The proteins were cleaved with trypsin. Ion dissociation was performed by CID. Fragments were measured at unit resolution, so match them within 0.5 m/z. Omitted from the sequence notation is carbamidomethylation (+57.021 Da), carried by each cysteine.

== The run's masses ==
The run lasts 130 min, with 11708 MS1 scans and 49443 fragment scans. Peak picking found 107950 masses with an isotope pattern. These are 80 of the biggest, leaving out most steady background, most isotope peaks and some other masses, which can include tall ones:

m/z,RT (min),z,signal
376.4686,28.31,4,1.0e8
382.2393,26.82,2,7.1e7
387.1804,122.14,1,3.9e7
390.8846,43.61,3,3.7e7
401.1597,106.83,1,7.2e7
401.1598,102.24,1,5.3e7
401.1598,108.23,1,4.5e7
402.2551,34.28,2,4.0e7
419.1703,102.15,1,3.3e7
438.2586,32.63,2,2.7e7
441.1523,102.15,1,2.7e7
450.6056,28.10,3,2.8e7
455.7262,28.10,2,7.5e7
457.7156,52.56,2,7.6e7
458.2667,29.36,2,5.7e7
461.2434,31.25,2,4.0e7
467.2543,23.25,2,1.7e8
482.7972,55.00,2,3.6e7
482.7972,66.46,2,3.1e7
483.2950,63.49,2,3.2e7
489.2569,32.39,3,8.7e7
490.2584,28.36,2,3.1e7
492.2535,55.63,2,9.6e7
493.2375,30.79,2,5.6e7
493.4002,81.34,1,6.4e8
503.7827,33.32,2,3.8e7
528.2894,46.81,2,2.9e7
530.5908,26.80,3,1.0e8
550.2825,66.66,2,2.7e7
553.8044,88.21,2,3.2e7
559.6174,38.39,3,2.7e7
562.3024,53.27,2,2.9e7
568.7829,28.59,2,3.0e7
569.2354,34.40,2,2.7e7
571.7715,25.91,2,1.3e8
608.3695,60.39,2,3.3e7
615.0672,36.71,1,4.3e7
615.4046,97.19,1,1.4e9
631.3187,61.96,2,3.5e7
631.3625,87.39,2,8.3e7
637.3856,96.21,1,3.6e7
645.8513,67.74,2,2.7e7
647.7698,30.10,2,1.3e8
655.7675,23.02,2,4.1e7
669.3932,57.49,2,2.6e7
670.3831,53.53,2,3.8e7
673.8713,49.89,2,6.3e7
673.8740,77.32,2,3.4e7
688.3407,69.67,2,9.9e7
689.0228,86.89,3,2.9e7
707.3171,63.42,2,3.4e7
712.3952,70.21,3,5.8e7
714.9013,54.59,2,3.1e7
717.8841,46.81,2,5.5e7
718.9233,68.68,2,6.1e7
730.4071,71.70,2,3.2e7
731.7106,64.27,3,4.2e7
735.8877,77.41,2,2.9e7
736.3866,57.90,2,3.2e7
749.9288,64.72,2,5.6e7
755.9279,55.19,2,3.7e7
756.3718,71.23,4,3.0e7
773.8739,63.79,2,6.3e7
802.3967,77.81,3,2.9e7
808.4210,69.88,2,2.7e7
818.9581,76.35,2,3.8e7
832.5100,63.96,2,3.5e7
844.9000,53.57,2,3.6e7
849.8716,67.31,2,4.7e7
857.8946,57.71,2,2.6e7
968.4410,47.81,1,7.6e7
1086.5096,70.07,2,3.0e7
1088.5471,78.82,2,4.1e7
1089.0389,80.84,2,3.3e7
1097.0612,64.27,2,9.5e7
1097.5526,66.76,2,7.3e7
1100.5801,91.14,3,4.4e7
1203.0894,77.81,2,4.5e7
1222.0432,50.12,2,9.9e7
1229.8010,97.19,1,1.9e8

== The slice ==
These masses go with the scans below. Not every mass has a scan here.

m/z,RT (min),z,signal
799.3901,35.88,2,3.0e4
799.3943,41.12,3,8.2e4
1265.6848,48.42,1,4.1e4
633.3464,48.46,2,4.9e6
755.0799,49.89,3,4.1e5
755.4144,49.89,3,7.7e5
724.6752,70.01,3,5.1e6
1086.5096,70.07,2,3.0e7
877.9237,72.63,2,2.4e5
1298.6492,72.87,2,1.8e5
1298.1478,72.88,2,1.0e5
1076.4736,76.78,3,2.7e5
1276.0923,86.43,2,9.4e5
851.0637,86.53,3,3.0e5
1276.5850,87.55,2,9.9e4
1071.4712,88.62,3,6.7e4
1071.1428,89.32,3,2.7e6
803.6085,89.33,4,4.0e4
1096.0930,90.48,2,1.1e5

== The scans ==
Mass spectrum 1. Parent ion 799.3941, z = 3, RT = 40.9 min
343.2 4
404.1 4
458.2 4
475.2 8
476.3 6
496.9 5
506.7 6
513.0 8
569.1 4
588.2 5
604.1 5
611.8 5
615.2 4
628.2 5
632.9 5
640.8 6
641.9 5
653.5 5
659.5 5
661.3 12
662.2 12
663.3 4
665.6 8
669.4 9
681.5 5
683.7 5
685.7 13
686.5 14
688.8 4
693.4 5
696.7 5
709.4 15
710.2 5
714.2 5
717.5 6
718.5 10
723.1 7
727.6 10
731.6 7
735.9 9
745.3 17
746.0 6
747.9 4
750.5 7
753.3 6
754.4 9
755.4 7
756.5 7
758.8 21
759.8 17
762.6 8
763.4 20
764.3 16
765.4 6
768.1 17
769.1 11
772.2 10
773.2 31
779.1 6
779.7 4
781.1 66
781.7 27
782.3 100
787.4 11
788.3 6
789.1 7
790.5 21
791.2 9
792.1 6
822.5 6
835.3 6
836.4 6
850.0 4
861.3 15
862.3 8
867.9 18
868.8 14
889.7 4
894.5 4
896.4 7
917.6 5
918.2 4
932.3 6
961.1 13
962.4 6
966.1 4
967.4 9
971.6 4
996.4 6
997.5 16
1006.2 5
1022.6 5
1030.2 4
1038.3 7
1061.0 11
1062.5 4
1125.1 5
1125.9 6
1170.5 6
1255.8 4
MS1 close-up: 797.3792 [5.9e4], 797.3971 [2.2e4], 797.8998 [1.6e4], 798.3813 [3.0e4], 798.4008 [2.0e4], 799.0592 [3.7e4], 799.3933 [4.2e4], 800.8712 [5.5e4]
Fragment matches: none made
Top candidate: no confident match

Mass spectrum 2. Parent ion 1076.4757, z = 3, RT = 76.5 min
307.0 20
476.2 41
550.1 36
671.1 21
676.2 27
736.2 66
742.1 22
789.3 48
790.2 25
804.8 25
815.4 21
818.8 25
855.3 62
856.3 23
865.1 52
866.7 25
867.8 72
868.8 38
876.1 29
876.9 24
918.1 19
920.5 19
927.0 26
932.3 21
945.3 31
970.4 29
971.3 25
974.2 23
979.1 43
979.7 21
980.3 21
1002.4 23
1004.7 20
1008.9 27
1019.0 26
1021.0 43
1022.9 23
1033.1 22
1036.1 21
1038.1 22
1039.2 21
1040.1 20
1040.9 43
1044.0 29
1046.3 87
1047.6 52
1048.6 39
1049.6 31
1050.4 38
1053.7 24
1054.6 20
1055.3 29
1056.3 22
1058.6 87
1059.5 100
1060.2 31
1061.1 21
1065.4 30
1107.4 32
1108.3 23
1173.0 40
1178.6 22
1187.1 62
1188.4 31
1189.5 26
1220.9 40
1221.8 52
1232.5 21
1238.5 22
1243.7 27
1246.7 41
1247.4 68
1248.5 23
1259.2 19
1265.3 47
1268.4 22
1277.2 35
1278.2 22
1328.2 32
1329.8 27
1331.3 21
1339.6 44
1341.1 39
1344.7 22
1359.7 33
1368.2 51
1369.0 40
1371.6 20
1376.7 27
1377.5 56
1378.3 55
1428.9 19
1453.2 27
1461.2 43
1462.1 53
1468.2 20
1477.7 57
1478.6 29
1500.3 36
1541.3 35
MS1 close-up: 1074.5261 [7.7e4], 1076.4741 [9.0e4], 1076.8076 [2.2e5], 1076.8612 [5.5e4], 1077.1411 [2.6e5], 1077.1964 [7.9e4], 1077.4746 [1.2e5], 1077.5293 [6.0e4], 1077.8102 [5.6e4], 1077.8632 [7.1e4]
Fragment matches:
- y2, 307.0
- y4, 550.1
- b6, 671.1
- y5, 736.2
- b7, 742.1
- b8, 855.3
- b8 iso1, 856.3
- y6, 865.1
- b15^2, 867.8
- y14^2, 876.1
- y7, 979.1
- y8, 1107.4
- y8 iso1, 1108.3
- b21-H2O^2, 1173.0
- y19^2, 1187.1
- y20^2, 1243.7
- b22^2, 1246.7
- y10, 1265.3
- y22^2, 1329.8
- b23^2, 1339.6
- b24^2, 1368.2
- b25^2, 1461.2
- b26^2, 1541.3
Top candidate: DPTQQTAIDNFM(+15.99)VQELDGTQNEWGWCK, probability 0.99

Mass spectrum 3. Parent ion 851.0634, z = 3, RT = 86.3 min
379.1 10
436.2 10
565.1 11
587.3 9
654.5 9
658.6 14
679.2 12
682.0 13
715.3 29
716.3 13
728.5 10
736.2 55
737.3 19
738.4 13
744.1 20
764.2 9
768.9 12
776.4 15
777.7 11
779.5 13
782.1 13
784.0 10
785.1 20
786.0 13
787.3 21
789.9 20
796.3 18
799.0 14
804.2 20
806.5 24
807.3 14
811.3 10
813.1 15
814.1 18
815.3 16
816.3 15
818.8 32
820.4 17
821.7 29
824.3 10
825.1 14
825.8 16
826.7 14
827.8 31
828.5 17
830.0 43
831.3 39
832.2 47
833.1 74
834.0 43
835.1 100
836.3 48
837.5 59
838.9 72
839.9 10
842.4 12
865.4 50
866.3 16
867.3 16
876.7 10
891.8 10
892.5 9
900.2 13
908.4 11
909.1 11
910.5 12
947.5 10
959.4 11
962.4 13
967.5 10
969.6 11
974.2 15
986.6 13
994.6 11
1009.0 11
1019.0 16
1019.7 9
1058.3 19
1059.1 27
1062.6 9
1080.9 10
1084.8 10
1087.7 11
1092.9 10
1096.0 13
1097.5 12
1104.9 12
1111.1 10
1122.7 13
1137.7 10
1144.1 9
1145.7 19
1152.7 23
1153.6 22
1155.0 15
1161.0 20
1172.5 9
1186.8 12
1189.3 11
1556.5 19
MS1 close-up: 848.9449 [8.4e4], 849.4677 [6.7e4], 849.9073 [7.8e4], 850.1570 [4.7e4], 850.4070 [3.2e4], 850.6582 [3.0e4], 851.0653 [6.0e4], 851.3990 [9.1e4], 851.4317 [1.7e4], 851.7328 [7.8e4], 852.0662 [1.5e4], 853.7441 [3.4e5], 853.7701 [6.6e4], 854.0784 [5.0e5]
Fragment matches:
- y3, 379.1
- y4, 436.2
- y5, 565.1
- y6, 679.2
- b13^2, 715.3
- y7, 736.2
- y7 iso1, 737.3
- b14^2, 744.1
- b15^2, 787.3
- b8, 796.3
- b16-H2O^2, 835.1
- y8, 865.4
- y8 iso1, 866.3
- b17^2, 908.4
- b9, 959.4
- y20^2, 1080.9
- y11, 1122.7
- b23^2, 1189.3
Top candidate: SGVFGAYNYDELLGSLEGNEGFGR, probability 0.90

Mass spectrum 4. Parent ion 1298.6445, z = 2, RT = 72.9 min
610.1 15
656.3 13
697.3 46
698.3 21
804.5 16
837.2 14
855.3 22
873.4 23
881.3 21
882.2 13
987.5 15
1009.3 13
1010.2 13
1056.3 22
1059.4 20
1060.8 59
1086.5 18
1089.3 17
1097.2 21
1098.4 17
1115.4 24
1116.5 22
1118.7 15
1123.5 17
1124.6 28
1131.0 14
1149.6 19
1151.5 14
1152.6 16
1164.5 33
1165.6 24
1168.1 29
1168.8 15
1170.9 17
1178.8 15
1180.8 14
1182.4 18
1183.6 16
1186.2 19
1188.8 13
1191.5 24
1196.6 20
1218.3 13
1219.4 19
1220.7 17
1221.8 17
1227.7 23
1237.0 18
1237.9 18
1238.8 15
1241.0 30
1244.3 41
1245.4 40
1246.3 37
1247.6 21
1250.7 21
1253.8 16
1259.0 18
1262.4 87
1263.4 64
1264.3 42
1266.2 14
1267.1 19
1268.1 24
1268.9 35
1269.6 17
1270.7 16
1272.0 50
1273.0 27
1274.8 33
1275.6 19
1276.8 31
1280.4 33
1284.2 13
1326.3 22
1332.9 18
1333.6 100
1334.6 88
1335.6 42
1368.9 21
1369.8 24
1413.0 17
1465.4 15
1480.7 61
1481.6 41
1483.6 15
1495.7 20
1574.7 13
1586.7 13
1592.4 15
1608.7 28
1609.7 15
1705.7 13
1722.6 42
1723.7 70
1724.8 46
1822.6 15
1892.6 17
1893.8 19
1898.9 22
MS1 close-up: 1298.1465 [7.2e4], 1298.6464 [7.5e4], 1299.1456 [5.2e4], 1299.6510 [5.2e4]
Fragment matches:
- y6, 610.1
- y7, 697.3
- y7 iso1, 698.3
- b10-H2O, 855.3
- b10, 873.4
- y9, 881.3
- y9 iso1, 882.2
- b11, 987.5
- y10, 1009.3
- y21^2, 1060.8
- b12, 1115.4
- y11, 1123.5
- b13, 1262.4
- b13 iso1, 1263.4
- y13, 1333.6
- y13 iso1, 1334.6
- y14, 1480.7
- y14 iso1, 1481.6
- b16, 1586.7
- y15, 1608.7
- y15 iso1, 1609.7
- y16, 1722.6
- b19, 1898.9
Top candidate: MTGADGGLAVNQFPLNQAISSYGVGK isolated at M+1, probability 0.60; else MTGADGGLAVNQFPLNQ(+0.98)AISSYGVGK, probability 0.15; else MTGADGGLAVNQFPLN(+0.98)QAISSYGVGK, probability 0.05

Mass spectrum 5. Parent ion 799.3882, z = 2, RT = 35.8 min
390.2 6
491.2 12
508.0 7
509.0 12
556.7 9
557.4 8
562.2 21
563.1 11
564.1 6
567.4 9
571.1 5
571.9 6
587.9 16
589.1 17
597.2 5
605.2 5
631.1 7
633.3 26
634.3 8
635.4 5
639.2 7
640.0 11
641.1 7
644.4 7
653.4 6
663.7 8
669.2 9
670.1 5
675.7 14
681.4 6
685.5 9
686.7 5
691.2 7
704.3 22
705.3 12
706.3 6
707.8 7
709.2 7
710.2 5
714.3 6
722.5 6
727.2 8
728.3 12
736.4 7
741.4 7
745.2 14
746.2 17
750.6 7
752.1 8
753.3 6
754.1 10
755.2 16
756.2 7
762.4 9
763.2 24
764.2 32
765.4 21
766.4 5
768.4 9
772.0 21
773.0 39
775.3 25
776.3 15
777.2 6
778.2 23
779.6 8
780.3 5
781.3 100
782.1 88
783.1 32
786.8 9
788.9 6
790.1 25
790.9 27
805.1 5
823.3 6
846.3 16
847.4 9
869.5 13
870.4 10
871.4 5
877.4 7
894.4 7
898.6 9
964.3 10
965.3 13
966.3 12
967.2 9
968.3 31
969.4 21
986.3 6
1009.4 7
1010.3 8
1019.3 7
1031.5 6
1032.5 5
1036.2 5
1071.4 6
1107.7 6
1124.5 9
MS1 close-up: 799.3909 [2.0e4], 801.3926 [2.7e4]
Fragment matches:
- y4, 390.2
- y5, 491.2
- y6, 562.2
- b6-H2O, 571.1
- b6, 589.1
- y7, 633.3
- y7 iso1, 634.3
- y8, 704.3
- y8 iso1, 705.3
- b7, 752.1
- y9, 775.3
- y9 iso1, 776.3
- b8, 823.3
- y10, 846.3
- y10 iso1, 847.4
- b9, 894.4
- b10, 965.3
- y11, 1009.4
- y12, 1124.5
Top candidate: VASSEDYAAAAATATAK, probability 0.99

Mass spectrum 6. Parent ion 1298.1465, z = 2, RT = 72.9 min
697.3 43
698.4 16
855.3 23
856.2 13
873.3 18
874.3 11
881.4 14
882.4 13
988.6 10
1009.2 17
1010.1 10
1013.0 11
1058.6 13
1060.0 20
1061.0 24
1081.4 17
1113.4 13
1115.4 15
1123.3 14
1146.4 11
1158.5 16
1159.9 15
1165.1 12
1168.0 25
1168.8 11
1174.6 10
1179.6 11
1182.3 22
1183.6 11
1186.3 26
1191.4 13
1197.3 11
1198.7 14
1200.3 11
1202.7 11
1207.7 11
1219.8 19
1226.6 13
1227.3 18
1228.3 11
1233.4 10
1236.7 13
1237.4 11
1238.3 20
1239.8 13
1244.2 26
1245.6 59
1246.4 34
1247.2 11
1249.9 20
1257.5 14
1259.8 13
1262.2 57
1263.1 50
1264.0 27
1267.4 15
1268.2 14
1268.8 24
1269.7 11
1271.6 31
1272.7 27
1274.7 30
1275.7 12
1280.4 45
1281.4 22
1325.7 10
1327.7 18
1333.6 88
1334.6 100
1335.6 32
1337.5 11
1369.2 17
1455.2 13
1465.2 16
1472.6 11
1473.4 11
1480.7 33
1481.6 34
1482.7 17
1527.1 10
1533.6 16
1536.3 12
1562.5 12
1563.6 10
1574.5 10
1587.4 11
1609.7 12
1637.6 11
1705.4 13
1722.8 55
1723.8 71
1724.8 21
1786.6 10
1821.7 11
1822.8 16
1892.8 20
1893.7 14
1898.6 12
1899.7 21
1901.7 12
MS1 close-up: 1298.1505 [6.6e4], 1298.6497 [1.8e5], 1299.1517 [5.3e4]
Fragment matches:
- y7, 697.3
- y7 iso1, 698.4
- b10-H2O, 855.3
- b10-H2O iso1, 856.2
- b10, 873.3
- b10 iso1, 874.3
- y9, 881.4
- b12, 1115.4
- y12, 1236.7
- y13, 1333.6
- b15, 1472.6
- b15 iso1, 1473.4
- y14, 1480.7
- y14 iso1, 1481.6
- y16, 1722.8
- y16 iso1, 1723.8
- y18, 1892.8
- y18 iso1, 1893.7
Top candidate: MTGADGGLAVNQFPLNQAISSYGVGK, probability 0.90

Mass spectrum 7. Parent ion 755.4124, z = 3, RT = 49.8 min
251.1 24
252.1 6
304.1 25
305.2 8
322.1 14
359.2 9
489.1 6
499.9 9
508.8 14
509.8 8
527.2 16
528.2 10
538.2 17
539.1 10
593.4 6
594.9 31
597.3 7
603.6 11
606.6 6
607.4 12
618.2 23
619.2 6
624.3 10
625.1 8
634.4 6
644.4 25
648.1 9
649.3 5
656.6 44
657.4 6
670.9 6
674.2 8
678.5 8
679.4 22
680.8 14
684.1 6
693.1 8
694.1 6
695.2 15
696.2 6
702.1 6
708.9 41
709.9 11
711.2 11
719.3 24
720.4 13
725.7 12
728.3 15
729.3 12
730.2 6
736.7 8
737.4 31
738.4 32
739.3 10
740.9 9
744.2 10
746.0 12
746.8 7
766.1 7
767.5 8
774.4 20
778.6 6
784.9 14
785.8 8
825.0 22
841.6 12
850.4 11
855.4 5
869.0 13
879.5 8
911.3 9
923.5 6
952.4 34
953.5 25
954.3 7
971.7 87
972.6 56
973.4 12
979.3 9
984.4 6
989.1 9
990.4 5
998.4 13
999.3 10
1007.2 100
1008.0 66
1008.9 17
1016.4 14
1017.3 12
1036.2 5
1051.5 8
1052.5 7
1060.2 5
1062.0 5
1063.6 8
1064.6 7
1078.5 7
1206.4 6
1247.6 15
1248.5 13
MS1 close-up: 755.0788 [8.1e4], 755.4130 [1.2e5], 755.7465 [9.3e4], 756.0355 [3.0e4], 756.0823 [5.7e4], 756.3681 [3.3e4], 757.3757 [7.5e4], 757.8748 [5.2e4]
Fragment matches:
- b2, 251.1
- b3-H2O, 304.1
- b3, 322.1
- y3, 359.2
- b9^2, 508.8
- y5, 527.2
- y13^2, 624.3
- b12^2, 656.6
- y14^2, 693.1
- b6, 695.2
- b6 iso1, 696.2
- b7-H2O, 774.4
- y16^2, 784.9
- y17^2, 841.6
- y9, 855.4
- b17^2, 869.0
- b8, 879.5
- y10, 952.4
- y10 iso1, 953.5
- y19^2, 971.7
- y20^2, 1007.2
- b9, 1016.4
- y11, 1051.5
- y21^2, 1063.6
- y13, 1247.6
- y13 iso1, 1248.5
Top candidate: HLAPYLPSHPVVPTGGIPAPDK isolated at M+1, probability 0.99

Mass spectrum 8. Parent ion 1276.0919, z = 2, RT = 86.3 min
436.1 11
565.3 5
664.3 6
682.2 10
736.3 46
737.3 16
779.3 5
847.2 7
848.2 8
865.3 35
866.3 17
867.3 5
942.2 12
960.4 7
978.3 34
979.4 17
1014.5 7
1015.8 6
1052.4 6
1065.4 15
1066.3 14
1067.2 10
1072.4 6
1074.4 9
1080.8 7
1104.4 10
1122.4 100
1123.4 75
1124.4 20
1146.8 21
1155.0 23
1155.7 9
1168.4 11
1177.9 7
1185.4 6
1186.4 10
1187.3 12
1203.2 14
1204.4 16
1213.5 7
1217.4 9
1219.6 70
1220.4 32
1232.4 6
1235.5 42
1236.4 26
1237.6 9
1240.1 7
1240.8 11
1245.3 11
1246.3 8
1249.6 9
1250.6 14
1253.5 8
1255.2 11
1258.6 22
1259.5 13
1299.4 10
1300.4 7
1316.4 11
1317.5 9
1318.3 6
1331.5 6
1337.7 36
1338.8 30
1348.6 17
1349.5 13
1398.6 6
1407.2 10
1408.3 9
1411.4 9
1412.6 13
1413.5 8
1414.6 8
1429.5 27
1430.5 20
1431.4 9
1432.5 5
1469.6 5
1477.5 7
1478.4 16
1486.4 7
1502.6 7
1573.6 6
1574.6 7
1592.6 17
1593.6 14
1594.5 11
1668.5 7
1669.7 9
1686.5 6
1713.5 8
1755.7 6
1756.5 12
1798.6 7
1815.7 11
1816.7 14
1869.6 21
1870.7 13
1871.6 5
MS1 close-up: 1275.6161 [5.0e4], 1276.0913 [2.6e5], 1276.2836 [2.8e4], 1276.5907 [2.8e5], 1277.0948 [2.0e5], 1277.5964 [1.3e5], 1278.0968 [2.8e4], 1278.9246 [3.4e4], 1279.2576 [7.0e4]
Same neutral mass as scan 3, in a different charge state and at about the same time. Recurring here: scan 3's y4, y5, y7, y8, y11 and y20^2.
Fragment matches:
- y4, 436.1
- y5, 565.3
- b7-H2O, 664.3
- b7, 682.2
- y7, 736.3
- y7 iso1, 737.3
- b8-NH3, 779.3
- y8-NH3, 848.2
- y8, 865.3
- y8 iso1, 866.3
- b9-NH3, 942.2
- y9-H2O, 960.4
- y9, 978.3
- y9 iso1, 979.4
- y19^2, 1052.4
- y10, 1065.4
- b10, 1074.4
- y20^2, 1080.8
- y11-H2O, 1104.4
- y11, 1122.4
- y11 iso1, 1123.4
- b11-H2O, 1185.4
- b11-NH3, 1186.4
- y22^2, 1204.4
- y12-H2O, 1217.4
- y23^2, 1232.4
- y12, 1235.5
- y12 iso1, 1236.4
- b12-NH3, 1299.4
- b12-NH3 iso1, 1300.4
- b12, 1316.4
- b12 iso1, 1317.5
- y13-NH3, 1331.5
- y13, 1348.6
- y13 iso1, 1349.5
- b13-H2O, 1411.4
- b13-NH3, 1412.6
- b13-NH3 iso1, 1413.5
- b13, 1429.5
- b13 iso1, 1430.5
- b14-NH3, 1469.6
- y14, 1477.5
- b15, 1573.6
- y15-H2O, 1574.6
- y15, 1592.6
- y15 iso1, 1593.6
- b16-NH3, 1669.7
- y16, 1755.7
- b17, 1815.7
- b17 iso1, 1816.7
- y17, 1869.6
- y17 iso1, 1870.7
Top candidate: SGVFGAYNYDELLGSLEGNEGFGR, probability 0.99

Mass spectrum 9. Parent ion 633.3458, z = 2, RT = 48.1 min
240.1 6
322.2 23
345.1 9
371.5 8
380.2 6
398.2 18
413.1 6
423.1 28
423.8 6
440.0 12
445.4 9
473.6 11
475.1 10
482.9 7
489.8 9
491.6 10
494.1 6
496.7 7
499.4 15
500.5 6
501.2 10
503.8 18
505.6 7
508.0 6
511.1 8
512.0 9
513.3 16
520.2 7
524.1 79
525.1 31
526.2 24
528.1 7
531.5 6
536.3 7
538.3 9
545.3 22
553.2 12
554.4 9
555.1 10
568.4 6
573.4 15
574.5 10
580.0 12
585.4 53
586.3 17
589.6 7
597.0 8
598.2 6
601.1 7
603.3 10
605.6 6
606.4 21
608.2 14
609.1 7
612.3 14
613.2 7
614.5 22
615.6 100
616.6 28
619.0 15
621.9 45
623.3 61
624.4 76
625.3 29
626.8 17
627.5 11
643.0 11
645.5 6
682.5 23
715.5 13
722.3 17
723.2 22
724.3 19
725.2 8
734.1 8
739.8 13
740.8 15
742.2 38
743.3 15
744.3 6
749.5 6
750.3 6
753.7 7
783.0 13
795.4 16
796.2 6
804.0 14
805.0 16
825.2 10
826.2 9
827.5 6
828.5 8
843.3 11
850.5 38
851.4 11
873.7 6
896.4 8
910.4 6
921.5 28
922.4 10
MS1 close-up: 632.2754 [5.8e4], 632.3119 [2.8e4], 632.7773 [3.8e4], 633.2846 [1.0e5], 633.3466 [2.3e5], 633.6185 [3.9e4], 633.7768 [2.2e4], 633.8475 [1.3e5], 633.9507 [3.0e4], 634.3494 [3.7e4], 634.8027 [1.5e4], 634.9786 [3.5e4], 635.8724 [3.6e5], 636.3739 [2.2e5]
Fragment matches:
- y2, 322.2
- b4, 345.1
- b5-H2O, 398.2
- y3, 423.1
- y4, 524.1
- y4 iso1, 525.1
- y5, 623.3
- parent-H2O^2, 624.4
- y6, 722.3
- b8, 742.2
- b8 iso1, 743.3
- b9, 843.3
- y7, 850.5
- y7 iso1, 851.4
- y8, 921.5
- y8 iso1, 922.4
Top candidate: ASSVAQVVTTFR, probability 0.99

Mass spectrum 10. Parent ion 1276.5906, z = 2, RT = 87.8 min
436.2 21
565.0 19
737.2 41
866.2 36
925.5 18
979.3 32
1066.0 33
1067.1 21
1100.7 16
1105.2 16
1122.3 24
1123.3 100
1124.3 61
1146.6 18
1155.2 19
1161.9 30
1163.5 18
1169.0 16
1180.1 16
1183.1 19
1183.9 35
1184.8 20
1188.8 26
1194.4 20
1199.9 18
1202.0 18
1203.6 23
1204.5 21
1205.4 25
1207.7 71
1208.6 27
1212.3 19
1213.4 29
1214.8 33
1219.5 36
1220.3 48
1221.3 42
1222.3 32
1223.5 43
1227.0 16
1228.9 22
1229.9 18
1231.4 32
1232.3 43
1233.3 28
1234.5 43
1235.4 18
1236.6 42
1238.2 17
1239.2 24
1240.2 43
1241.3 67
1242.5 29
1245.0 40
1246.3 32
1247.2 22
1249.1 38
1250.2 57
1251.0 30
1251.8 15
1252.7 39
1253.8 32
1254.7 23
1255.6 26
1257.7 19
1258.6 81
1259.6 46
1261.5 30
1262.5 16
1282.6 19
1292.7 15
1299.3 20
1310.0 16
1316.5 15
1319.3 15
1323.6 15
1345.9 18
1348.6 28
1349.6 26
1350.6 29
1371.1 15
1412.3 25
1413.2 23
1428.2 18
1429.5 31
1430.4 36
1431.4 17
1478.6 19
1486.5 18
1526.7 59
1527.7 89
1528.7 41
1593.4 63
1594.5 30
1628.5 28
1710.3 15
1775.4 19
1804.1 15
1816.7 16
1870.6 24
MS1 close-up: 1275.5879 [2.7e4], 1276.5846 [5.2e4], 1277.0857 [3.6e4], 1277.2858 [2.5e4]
Against scan 8, the neutral mass is about 1.00 Da heavier. Shared peaks include that scan's b12, b13, y4 and y5.
Fragment matches:
- y4, 436.2
- y5, 565.0
- y7, 737.2
- y8, 866.2
- y9, 979.3
- y11, 1123.3
- y11 iso1, 1124.3
- y21^2, 1155.2
- y12, 1236.6
- b12, 1316.5
- b13, 1429.5
- y14, 1478.6
- b14, 1486.5
- y15, 1593.4
- y15 iso1, 1594.5
- y17, 1870.6
Top candidate: SGVFGAYNYDELLGSLEGN(+0.98)EGFGR, probability 0.85

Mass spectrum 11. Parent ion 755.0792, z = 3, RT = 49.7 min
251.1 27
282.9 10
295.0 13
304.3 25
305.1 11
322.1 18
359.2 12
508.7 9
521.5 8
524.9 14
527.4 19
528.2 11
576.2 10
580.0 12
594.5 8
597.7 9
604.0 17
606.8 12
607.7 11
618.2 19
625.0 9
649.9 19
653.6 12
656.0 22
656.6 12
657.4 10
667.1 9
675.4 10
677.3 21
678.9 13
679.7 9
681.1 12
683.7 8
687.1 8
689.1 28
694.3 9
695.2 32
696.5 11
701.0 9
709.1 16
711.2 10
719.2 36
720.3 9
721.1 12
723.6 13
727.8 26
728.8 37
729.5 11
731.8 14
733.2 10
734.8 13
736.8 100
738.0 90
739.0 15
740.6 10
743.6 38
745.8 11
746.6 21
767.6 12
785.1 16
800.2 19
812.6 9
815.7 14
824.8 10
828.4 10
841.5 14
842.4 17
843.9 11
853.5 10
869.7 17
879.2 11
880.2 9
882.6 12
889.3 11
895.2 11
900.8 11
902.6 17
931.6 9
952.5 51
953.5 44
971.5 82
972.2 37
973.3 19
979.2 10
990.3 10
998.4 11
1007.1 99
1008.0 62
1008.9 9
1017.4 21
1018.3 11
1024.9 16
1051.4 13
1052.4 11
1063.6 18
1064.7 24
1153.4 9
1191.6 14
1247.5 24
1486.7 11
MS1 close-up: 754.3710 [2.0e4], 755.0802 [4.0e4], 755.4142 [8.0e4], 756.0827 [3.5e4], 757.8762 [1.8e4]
Fragment matches:
- b2, 251.1
- b3, 322.1
- y3, 359.2
- b9^2, 508.7
- y5, 527.4
- b11^2, 606.8
- b12^2, 656.6
- b6-H2O, 677.3
- b6, 695.2
- y15^2, 736.8
- y16^2, 785.1
- b16^2, 812.6
- y17^2, 841.5
- y10, 952.5
- y19^2, 971.5
- y20^2, 1007.1
- y11, 1051.4
- y11 iso1, 1052.4
- y21^2, 1063.6
- y13, 1247.5
Top candidate: HLAPYLPSHPVVPTGGIPAPDK, probability 0.99

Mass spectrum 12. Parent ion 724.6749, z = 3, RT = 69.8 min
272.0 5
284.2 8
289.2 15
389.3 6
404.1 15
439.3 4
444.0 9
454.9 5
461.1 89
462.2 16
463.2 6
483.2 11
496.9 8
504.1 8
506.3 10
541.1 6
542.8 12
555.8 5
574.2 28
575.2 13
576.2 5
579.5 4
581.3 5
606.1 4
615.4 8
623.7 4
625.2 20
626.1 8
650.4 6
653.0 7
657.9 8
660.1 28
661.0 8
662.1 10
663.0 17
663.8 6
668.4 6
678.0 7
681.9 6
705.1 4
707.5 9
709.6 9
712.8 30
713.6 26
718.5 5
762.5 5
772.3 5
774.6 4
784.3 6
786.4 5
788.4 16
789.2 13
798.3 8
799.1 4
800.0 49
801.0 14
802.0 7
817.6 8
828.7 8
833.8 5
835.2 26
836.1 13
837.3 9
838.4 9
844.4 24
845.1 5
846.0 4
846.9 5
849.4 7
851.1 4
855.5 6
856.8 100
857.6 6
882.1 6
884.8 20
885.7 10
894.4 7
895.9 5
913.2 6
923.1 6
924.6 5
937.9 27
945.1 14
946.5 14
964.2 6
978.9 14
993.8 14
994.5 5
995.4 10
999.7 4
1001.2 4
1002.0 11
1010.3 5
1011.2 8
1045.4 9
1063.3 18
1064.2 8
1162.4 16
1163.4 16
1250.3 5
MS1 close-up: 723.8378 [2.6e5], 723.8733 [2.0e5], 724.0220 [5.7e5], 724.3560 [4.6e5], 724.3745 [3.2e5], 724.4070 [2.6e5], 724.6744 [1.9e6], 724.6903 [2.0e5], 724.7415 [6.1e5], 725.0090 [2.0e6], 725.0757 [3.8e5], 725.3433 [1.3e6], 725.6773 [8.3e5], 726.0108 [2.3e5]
Fragment matches:
- b3, 284.2
- y3, 404.1
- y4-NH3, 444.0
- y4, 461.1
- y4 iso1, 462.2
- b5, 504.1
- y5, 574.2
- y5 iso1, 575.2
- b12^2, 625.2
- y12^2, 662.1
- y14^2, 784.3
- b15^2, 800.0
- y15^2, 835.2
- b8, 849.4
- b16^2, 856.8
- b17^2, 884.8
- y17^2, 945.1
- b9, 964.2
- y9, 1010.3
- b10, 1063.3
- b10 iso1, 1064.2
- b11, 1162.4
Top candidate: GILGYTEDDVVSSDFIGDNR, probability 0.98

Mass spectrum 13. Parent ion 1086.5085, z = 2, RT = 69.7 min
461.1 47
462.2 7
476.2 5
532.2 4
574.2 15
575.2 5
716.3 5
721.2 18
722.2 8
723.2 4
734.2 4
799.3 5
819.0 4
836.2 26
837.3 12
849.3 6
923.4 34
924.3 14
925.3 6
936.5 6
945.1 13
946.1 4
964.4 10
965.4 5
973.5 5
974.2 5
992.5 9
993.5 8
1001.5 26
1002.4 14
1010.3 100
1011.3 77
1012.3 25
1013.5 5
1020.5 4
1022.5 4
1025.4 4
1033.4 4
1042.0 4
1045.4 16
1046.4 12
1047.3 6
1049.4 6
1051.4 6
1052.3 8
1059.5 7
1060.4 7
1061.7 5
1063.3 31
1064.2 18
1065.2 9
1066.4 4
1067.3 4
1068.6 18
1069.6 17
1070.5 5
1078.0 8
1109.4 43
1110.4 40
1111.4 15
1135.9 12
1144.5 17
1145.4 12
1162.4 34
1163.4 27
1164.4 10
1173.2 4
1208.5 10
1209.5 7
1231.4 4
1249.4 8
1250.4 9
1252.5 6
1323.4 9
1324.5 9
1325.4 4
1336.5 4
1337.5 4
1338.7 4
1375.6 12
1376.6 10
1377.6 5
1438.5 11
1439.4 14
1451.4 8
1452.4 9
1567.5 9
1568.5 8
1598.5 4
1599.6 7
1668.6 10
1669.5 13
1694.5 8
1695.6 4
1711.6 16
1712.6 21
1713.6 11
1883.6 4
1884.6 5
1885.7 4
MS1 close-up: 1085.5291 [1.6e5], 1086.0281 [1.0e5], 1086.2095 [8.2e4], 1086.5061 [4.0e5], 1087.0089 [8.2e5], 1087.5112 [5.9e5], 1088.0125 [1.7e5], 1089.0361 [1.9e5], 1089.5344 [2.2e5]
Same neutral mass as scan 12, at another charge and at about the same time. Shared peaks include scan 12's b8, b9, b10, b11, y4, y5 and y9.
Fragment matches:
- y4, 461.1
- y4 iso1, 462.2
- a5, 476.2
- y5, 574.2
- y5 iso1, 575.2
- b7-H2O, 716.3
- y6, 721.2
- y6 iso1, 722.2
- b7, 734.2
- y7, 836.2
- y7 iso1, 837.3
- b8, 849.3
- y8, 923.4
- y8 iso1, 924.3
- b9, 964.4
- b9 iso1, 965.4
- y18^2, 1001.5
- y9, 1010.3
- y9 iso1, 1011.3
- b10-H2O, 1045.4
- b10-H2O iso1, 1046.4
- b10, 1063.3
- b10 iso1, 1064.2
- y10, 1109.4
- b11-H2O, 1144.5
- b11-H2O iso1, 1145.4
- b11, 1162.4
- b11 iso1, 1163.4
- y11, 1208.5
- y11 iso1, 1209.5
- b12-H2O, 1231.4
- b12, 1249.4
- y12, 1323.4
- y12 iso1, 1324.5
- b13, 1336.5
- y13, 1438.5
- b14, 1451.4
- y14, 1567.5
- y14 iso1, 1568.5
- b15, 1598.5
- y15, 1668.6
- b16, 1711.6
- b18, 1883.6
- b18 iso1, 1884.6
Top candidate: GILGYTEDDVVSSDFIGDNR, probability 0.99

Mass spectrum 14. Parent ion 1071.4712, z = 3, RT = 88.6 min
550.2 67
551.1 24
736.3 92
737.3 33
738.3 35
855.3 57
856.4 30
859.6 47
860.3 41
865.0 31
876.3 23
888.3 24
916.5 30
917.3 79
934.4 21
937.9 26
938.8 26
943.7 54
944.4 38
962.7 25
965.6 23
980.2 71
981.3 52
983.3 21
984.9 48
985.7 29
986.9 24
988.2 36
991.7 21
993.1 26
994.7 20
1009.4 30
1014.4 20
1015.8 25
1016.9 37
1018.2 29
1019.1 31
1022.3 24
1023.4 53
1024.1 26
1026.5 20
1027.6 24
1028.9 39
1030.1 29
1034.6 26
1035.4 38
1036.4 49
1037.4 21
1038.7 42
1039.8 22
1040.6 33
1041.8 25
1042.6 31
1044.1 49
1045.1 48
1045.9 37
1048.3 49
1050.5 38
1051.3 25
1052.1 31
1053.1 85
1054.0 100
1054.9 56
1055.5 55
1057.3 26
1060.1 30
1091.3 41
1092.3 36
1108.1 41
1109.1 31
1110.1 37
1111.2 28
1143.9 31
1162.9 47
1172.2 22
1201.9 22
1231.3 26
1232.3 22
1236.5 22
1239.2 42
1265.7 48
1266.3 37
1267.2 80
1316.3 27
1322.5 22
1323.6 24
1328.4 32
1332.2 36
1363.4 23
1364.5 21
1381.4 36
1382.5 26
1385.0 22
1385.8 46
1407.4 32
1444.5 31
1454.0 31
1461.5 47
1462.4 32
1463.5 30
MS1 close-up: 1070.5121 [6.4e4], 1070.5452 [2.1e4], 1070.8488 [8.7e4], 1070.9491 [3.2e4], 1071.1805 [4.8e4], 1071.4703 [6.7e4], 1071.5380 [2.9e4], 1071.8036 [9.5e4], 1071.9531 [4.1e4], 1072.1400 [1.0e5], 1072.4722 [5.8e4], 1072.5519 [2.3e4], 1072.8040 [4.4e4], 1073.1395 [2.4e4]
Relative to scan 2, this peptide measures about 15.01 Da lighter. Shared peaks include scan 2's b8, y4, y5 and y14^2. Shifted by that mass, divided by the ion's charge: that scan's b15^2 to 860.3, b22^2 to 1239.2, b23^2 to 1332.2, b25^2 to 1454.0, y20^2 to 1236.5.
Fragment matches:
- y4, 550.2
- y4 iso1, 551.1
- y5, 736.3
- y5 iso1, 737.3
- b8, 855.3
- b8 iso1, 856.4
- b15^2, 860.3
- y14^2, 876.3
- b16^2, 916.5
- y7, 980.2
- y7 iso1, 981.3
- y16^2, 991.7
- b19^2, 1053.1
- y8 or b20-H2O^2, 1108.1
- b11, 1231.3
- b11 iso1, 1232.3
- y20^2, 1236.5
- b22^2, 1239.2
- y10, 1266.3
- y22^2, 1322.5
- b23^2, 1332.2
- y11-H2O, 1363.4
- y11-H2O iso1, 1364.5
- y11, 1381.4
- y11 iso1, 1382.5
- b25^2, 1454.0
- b13, 1461.5
- b13 iso1, 1462.4
Top candidate: DPTQQTAIDNFMVQELDGTQN(+0.98)EWGWCK, probability 0.85; else DPTQQTAIDNFMVQELDGTQ(+0.98)NEWGWCK, probability 0.10

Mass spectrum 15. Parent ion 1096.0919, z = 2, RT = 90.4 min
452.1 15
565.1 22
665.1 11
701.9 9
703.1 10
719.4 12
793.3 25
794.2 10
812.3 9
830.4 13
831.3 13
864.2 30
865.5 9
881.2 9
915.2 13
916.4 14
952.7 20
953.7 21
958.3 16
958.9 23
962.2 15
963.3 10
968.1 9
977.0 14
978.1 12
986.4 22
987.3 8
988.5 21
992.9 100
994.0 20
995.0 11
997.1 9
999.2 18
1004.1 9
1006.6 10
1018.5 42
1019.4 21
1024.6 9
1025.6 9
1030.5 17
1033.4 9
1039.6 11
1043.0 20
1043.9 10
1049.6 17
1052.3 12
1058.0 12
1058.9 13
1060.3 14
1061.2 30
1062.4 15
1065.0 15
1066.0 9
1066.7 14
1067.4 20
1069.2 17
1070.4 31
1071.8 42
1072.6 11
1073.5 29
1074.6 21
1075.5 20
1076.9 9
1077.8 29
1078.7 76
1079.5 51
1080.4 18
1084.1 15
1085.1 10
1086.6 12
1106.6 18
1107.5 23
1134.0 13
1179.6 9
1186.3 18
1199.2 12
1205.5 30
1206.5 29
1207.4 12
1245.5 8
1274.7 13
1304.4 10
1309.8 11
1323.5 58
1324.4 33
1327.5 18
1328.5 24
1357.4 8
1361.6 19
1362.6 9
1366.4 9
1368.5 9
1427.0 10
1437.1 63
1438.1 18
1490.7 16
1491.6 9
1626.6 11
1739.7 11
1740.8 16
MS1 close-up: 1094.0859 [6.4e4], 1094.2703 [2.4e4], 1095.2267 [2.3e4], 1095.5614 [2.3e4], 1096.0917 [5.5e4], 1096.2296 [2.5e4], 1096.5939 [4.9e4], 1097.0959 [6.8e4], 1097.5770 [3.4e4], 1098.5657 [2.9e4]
Fragment matches:
- y3, 452.1
- y4, 565.1
- y6, 793.3
- y6 iso1, 794.2
- b8-H2O, 812.3
- b8, 830.4
- y7, 864.2
- b10, 986.4
- b10 iso1, 987.3
- y18^2, 1004.1
- y19^2, 1039.6
- b11-H2O, 1067.4
- y9, 1106.6
- y10, 1205.5
- y10 iso1, 1206.5
- y11, 1304.4
- b13, 1327.5
- y12, 1361.6
- y12 iso1, 1362.6
- b16, 1626.6
- b17, 1739.7
Top candidate: LAQIFEGAGVVEIAEVIYNR, probability 0.90

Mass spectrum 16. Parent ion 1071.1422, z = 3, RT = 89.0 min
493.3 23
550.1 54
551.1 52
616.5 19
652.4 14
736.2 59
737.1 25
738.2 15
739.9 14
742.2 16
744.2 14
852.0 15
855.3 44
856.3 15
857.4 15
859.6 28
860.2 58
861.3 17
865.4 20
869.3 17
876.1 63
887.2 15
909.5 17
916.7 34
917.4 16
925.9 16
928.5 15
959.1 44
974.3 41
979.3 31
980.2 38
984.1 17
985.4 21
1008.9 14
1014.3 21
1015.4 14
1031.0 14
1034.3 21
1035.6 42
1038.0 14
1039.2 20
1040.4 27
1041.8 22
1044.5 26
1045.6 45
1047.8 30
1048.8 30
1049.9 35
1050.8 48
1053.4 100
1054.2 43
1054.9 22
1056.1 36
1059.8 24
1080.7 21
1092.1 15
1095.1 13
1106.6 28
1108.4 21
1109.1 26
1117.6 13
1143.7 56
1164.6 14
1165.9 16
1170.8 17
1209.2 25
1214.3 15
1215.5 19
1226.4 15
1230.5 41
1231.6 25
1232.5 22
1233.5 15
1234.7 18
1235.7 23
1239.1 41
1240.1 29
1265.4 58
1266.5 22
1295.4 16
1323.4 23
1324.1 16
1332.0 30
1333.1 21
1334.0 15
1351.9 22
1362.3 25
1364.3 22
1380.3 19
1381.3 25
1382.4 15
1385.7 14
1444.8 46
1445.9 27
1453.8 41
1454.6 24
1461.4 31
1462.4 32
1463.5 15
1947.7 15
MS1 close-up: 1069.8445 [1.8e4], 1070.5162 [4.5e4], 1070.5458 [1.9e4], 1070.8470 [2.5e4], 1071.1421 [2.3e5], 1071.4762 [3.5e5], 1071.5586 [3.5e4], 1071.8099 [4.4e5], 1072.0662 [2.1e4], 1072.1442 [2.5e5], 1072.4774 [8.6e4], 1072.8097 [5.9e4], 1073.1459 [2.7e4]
Compared with scan 14, the neutral mass is about 0.99 Da lighter. Shared peaks include scan 14's b8, b15^2, b16^2, b19^2, b23^2, y4, y5 and y14^2.
Fragment matches:
- y3, 493.3
- y4, 550.1
- y5, 736.2
- y5 iso1, 737.1
- b7, 742.2
- b8, 855.3
- b8 iso1, 856.3
- b15^2, 860.2
- y14^2, 876.1
- b16^2, 916.7
- b17^2, 974.3
- y7, 979.3
- b19^2, 1053.4
- y20^2, 1235.7
- y10, 1265.4
- y10 iso1, 1266.5
- b23^2, 1332.0
- y11, 1380.3
- y23^2, 1385.7
Top candidate: DPTQQTAIDNFMVQELDGTQNEWGWCK, probability 0.99

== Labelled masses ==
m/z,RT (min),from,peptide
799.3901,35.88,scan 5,VASSEDYAAAAATATAK
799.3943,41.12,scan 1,unlabelled
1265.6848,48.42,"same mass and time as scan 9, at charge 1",ASSVAQVVTTFR
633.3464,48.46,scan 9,ASSVAQVVTTFR
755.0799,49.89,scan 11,HLAPYLPSHPVVPTGGIPAPDK
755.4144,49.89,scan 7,HLAPYLPSHPVVPTGGIPAPDK isolated at M+1
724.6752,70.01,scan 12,GILGYTEDDVVSSDFIGDNR
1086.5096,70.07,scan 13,GILGYTEDDVVSSDFIGDNR
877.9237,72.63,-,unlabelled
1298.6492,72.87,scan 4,MTGADGGLAVNQFPLNQAISSYGVGK isolated at M+1 (uncertain)
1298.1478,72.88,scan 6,MTGADGGLAVNQFPLNQAISSYGVGK
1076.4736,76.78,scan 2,DPTQQTAIDNFM(+15.99)VQELDGTQNEWGWCK
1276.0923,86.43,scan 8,SGVFGAYNYDELLGSLEGNEGFGR
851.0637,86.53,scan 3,SGVFGAYNYDELLGSLEGNEGFGR
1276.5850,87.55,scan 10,SGVFGAYNYDELLGSLEGN(+0.98)EGFGR
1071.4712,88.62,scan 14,DPTQQTAIDNFMVQELDGTQN(+0.98)EWGWCK (site uncertain)
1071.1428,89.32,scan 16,DPTQQTAIDNFMVQELDGTQNEWGWCK
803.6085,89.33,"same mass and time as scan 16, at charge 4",DPTQQTAIDNFMVQELDGTQNEWGWCK
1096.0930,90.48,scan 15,LAQIFEGAGVVEIAEVIYNR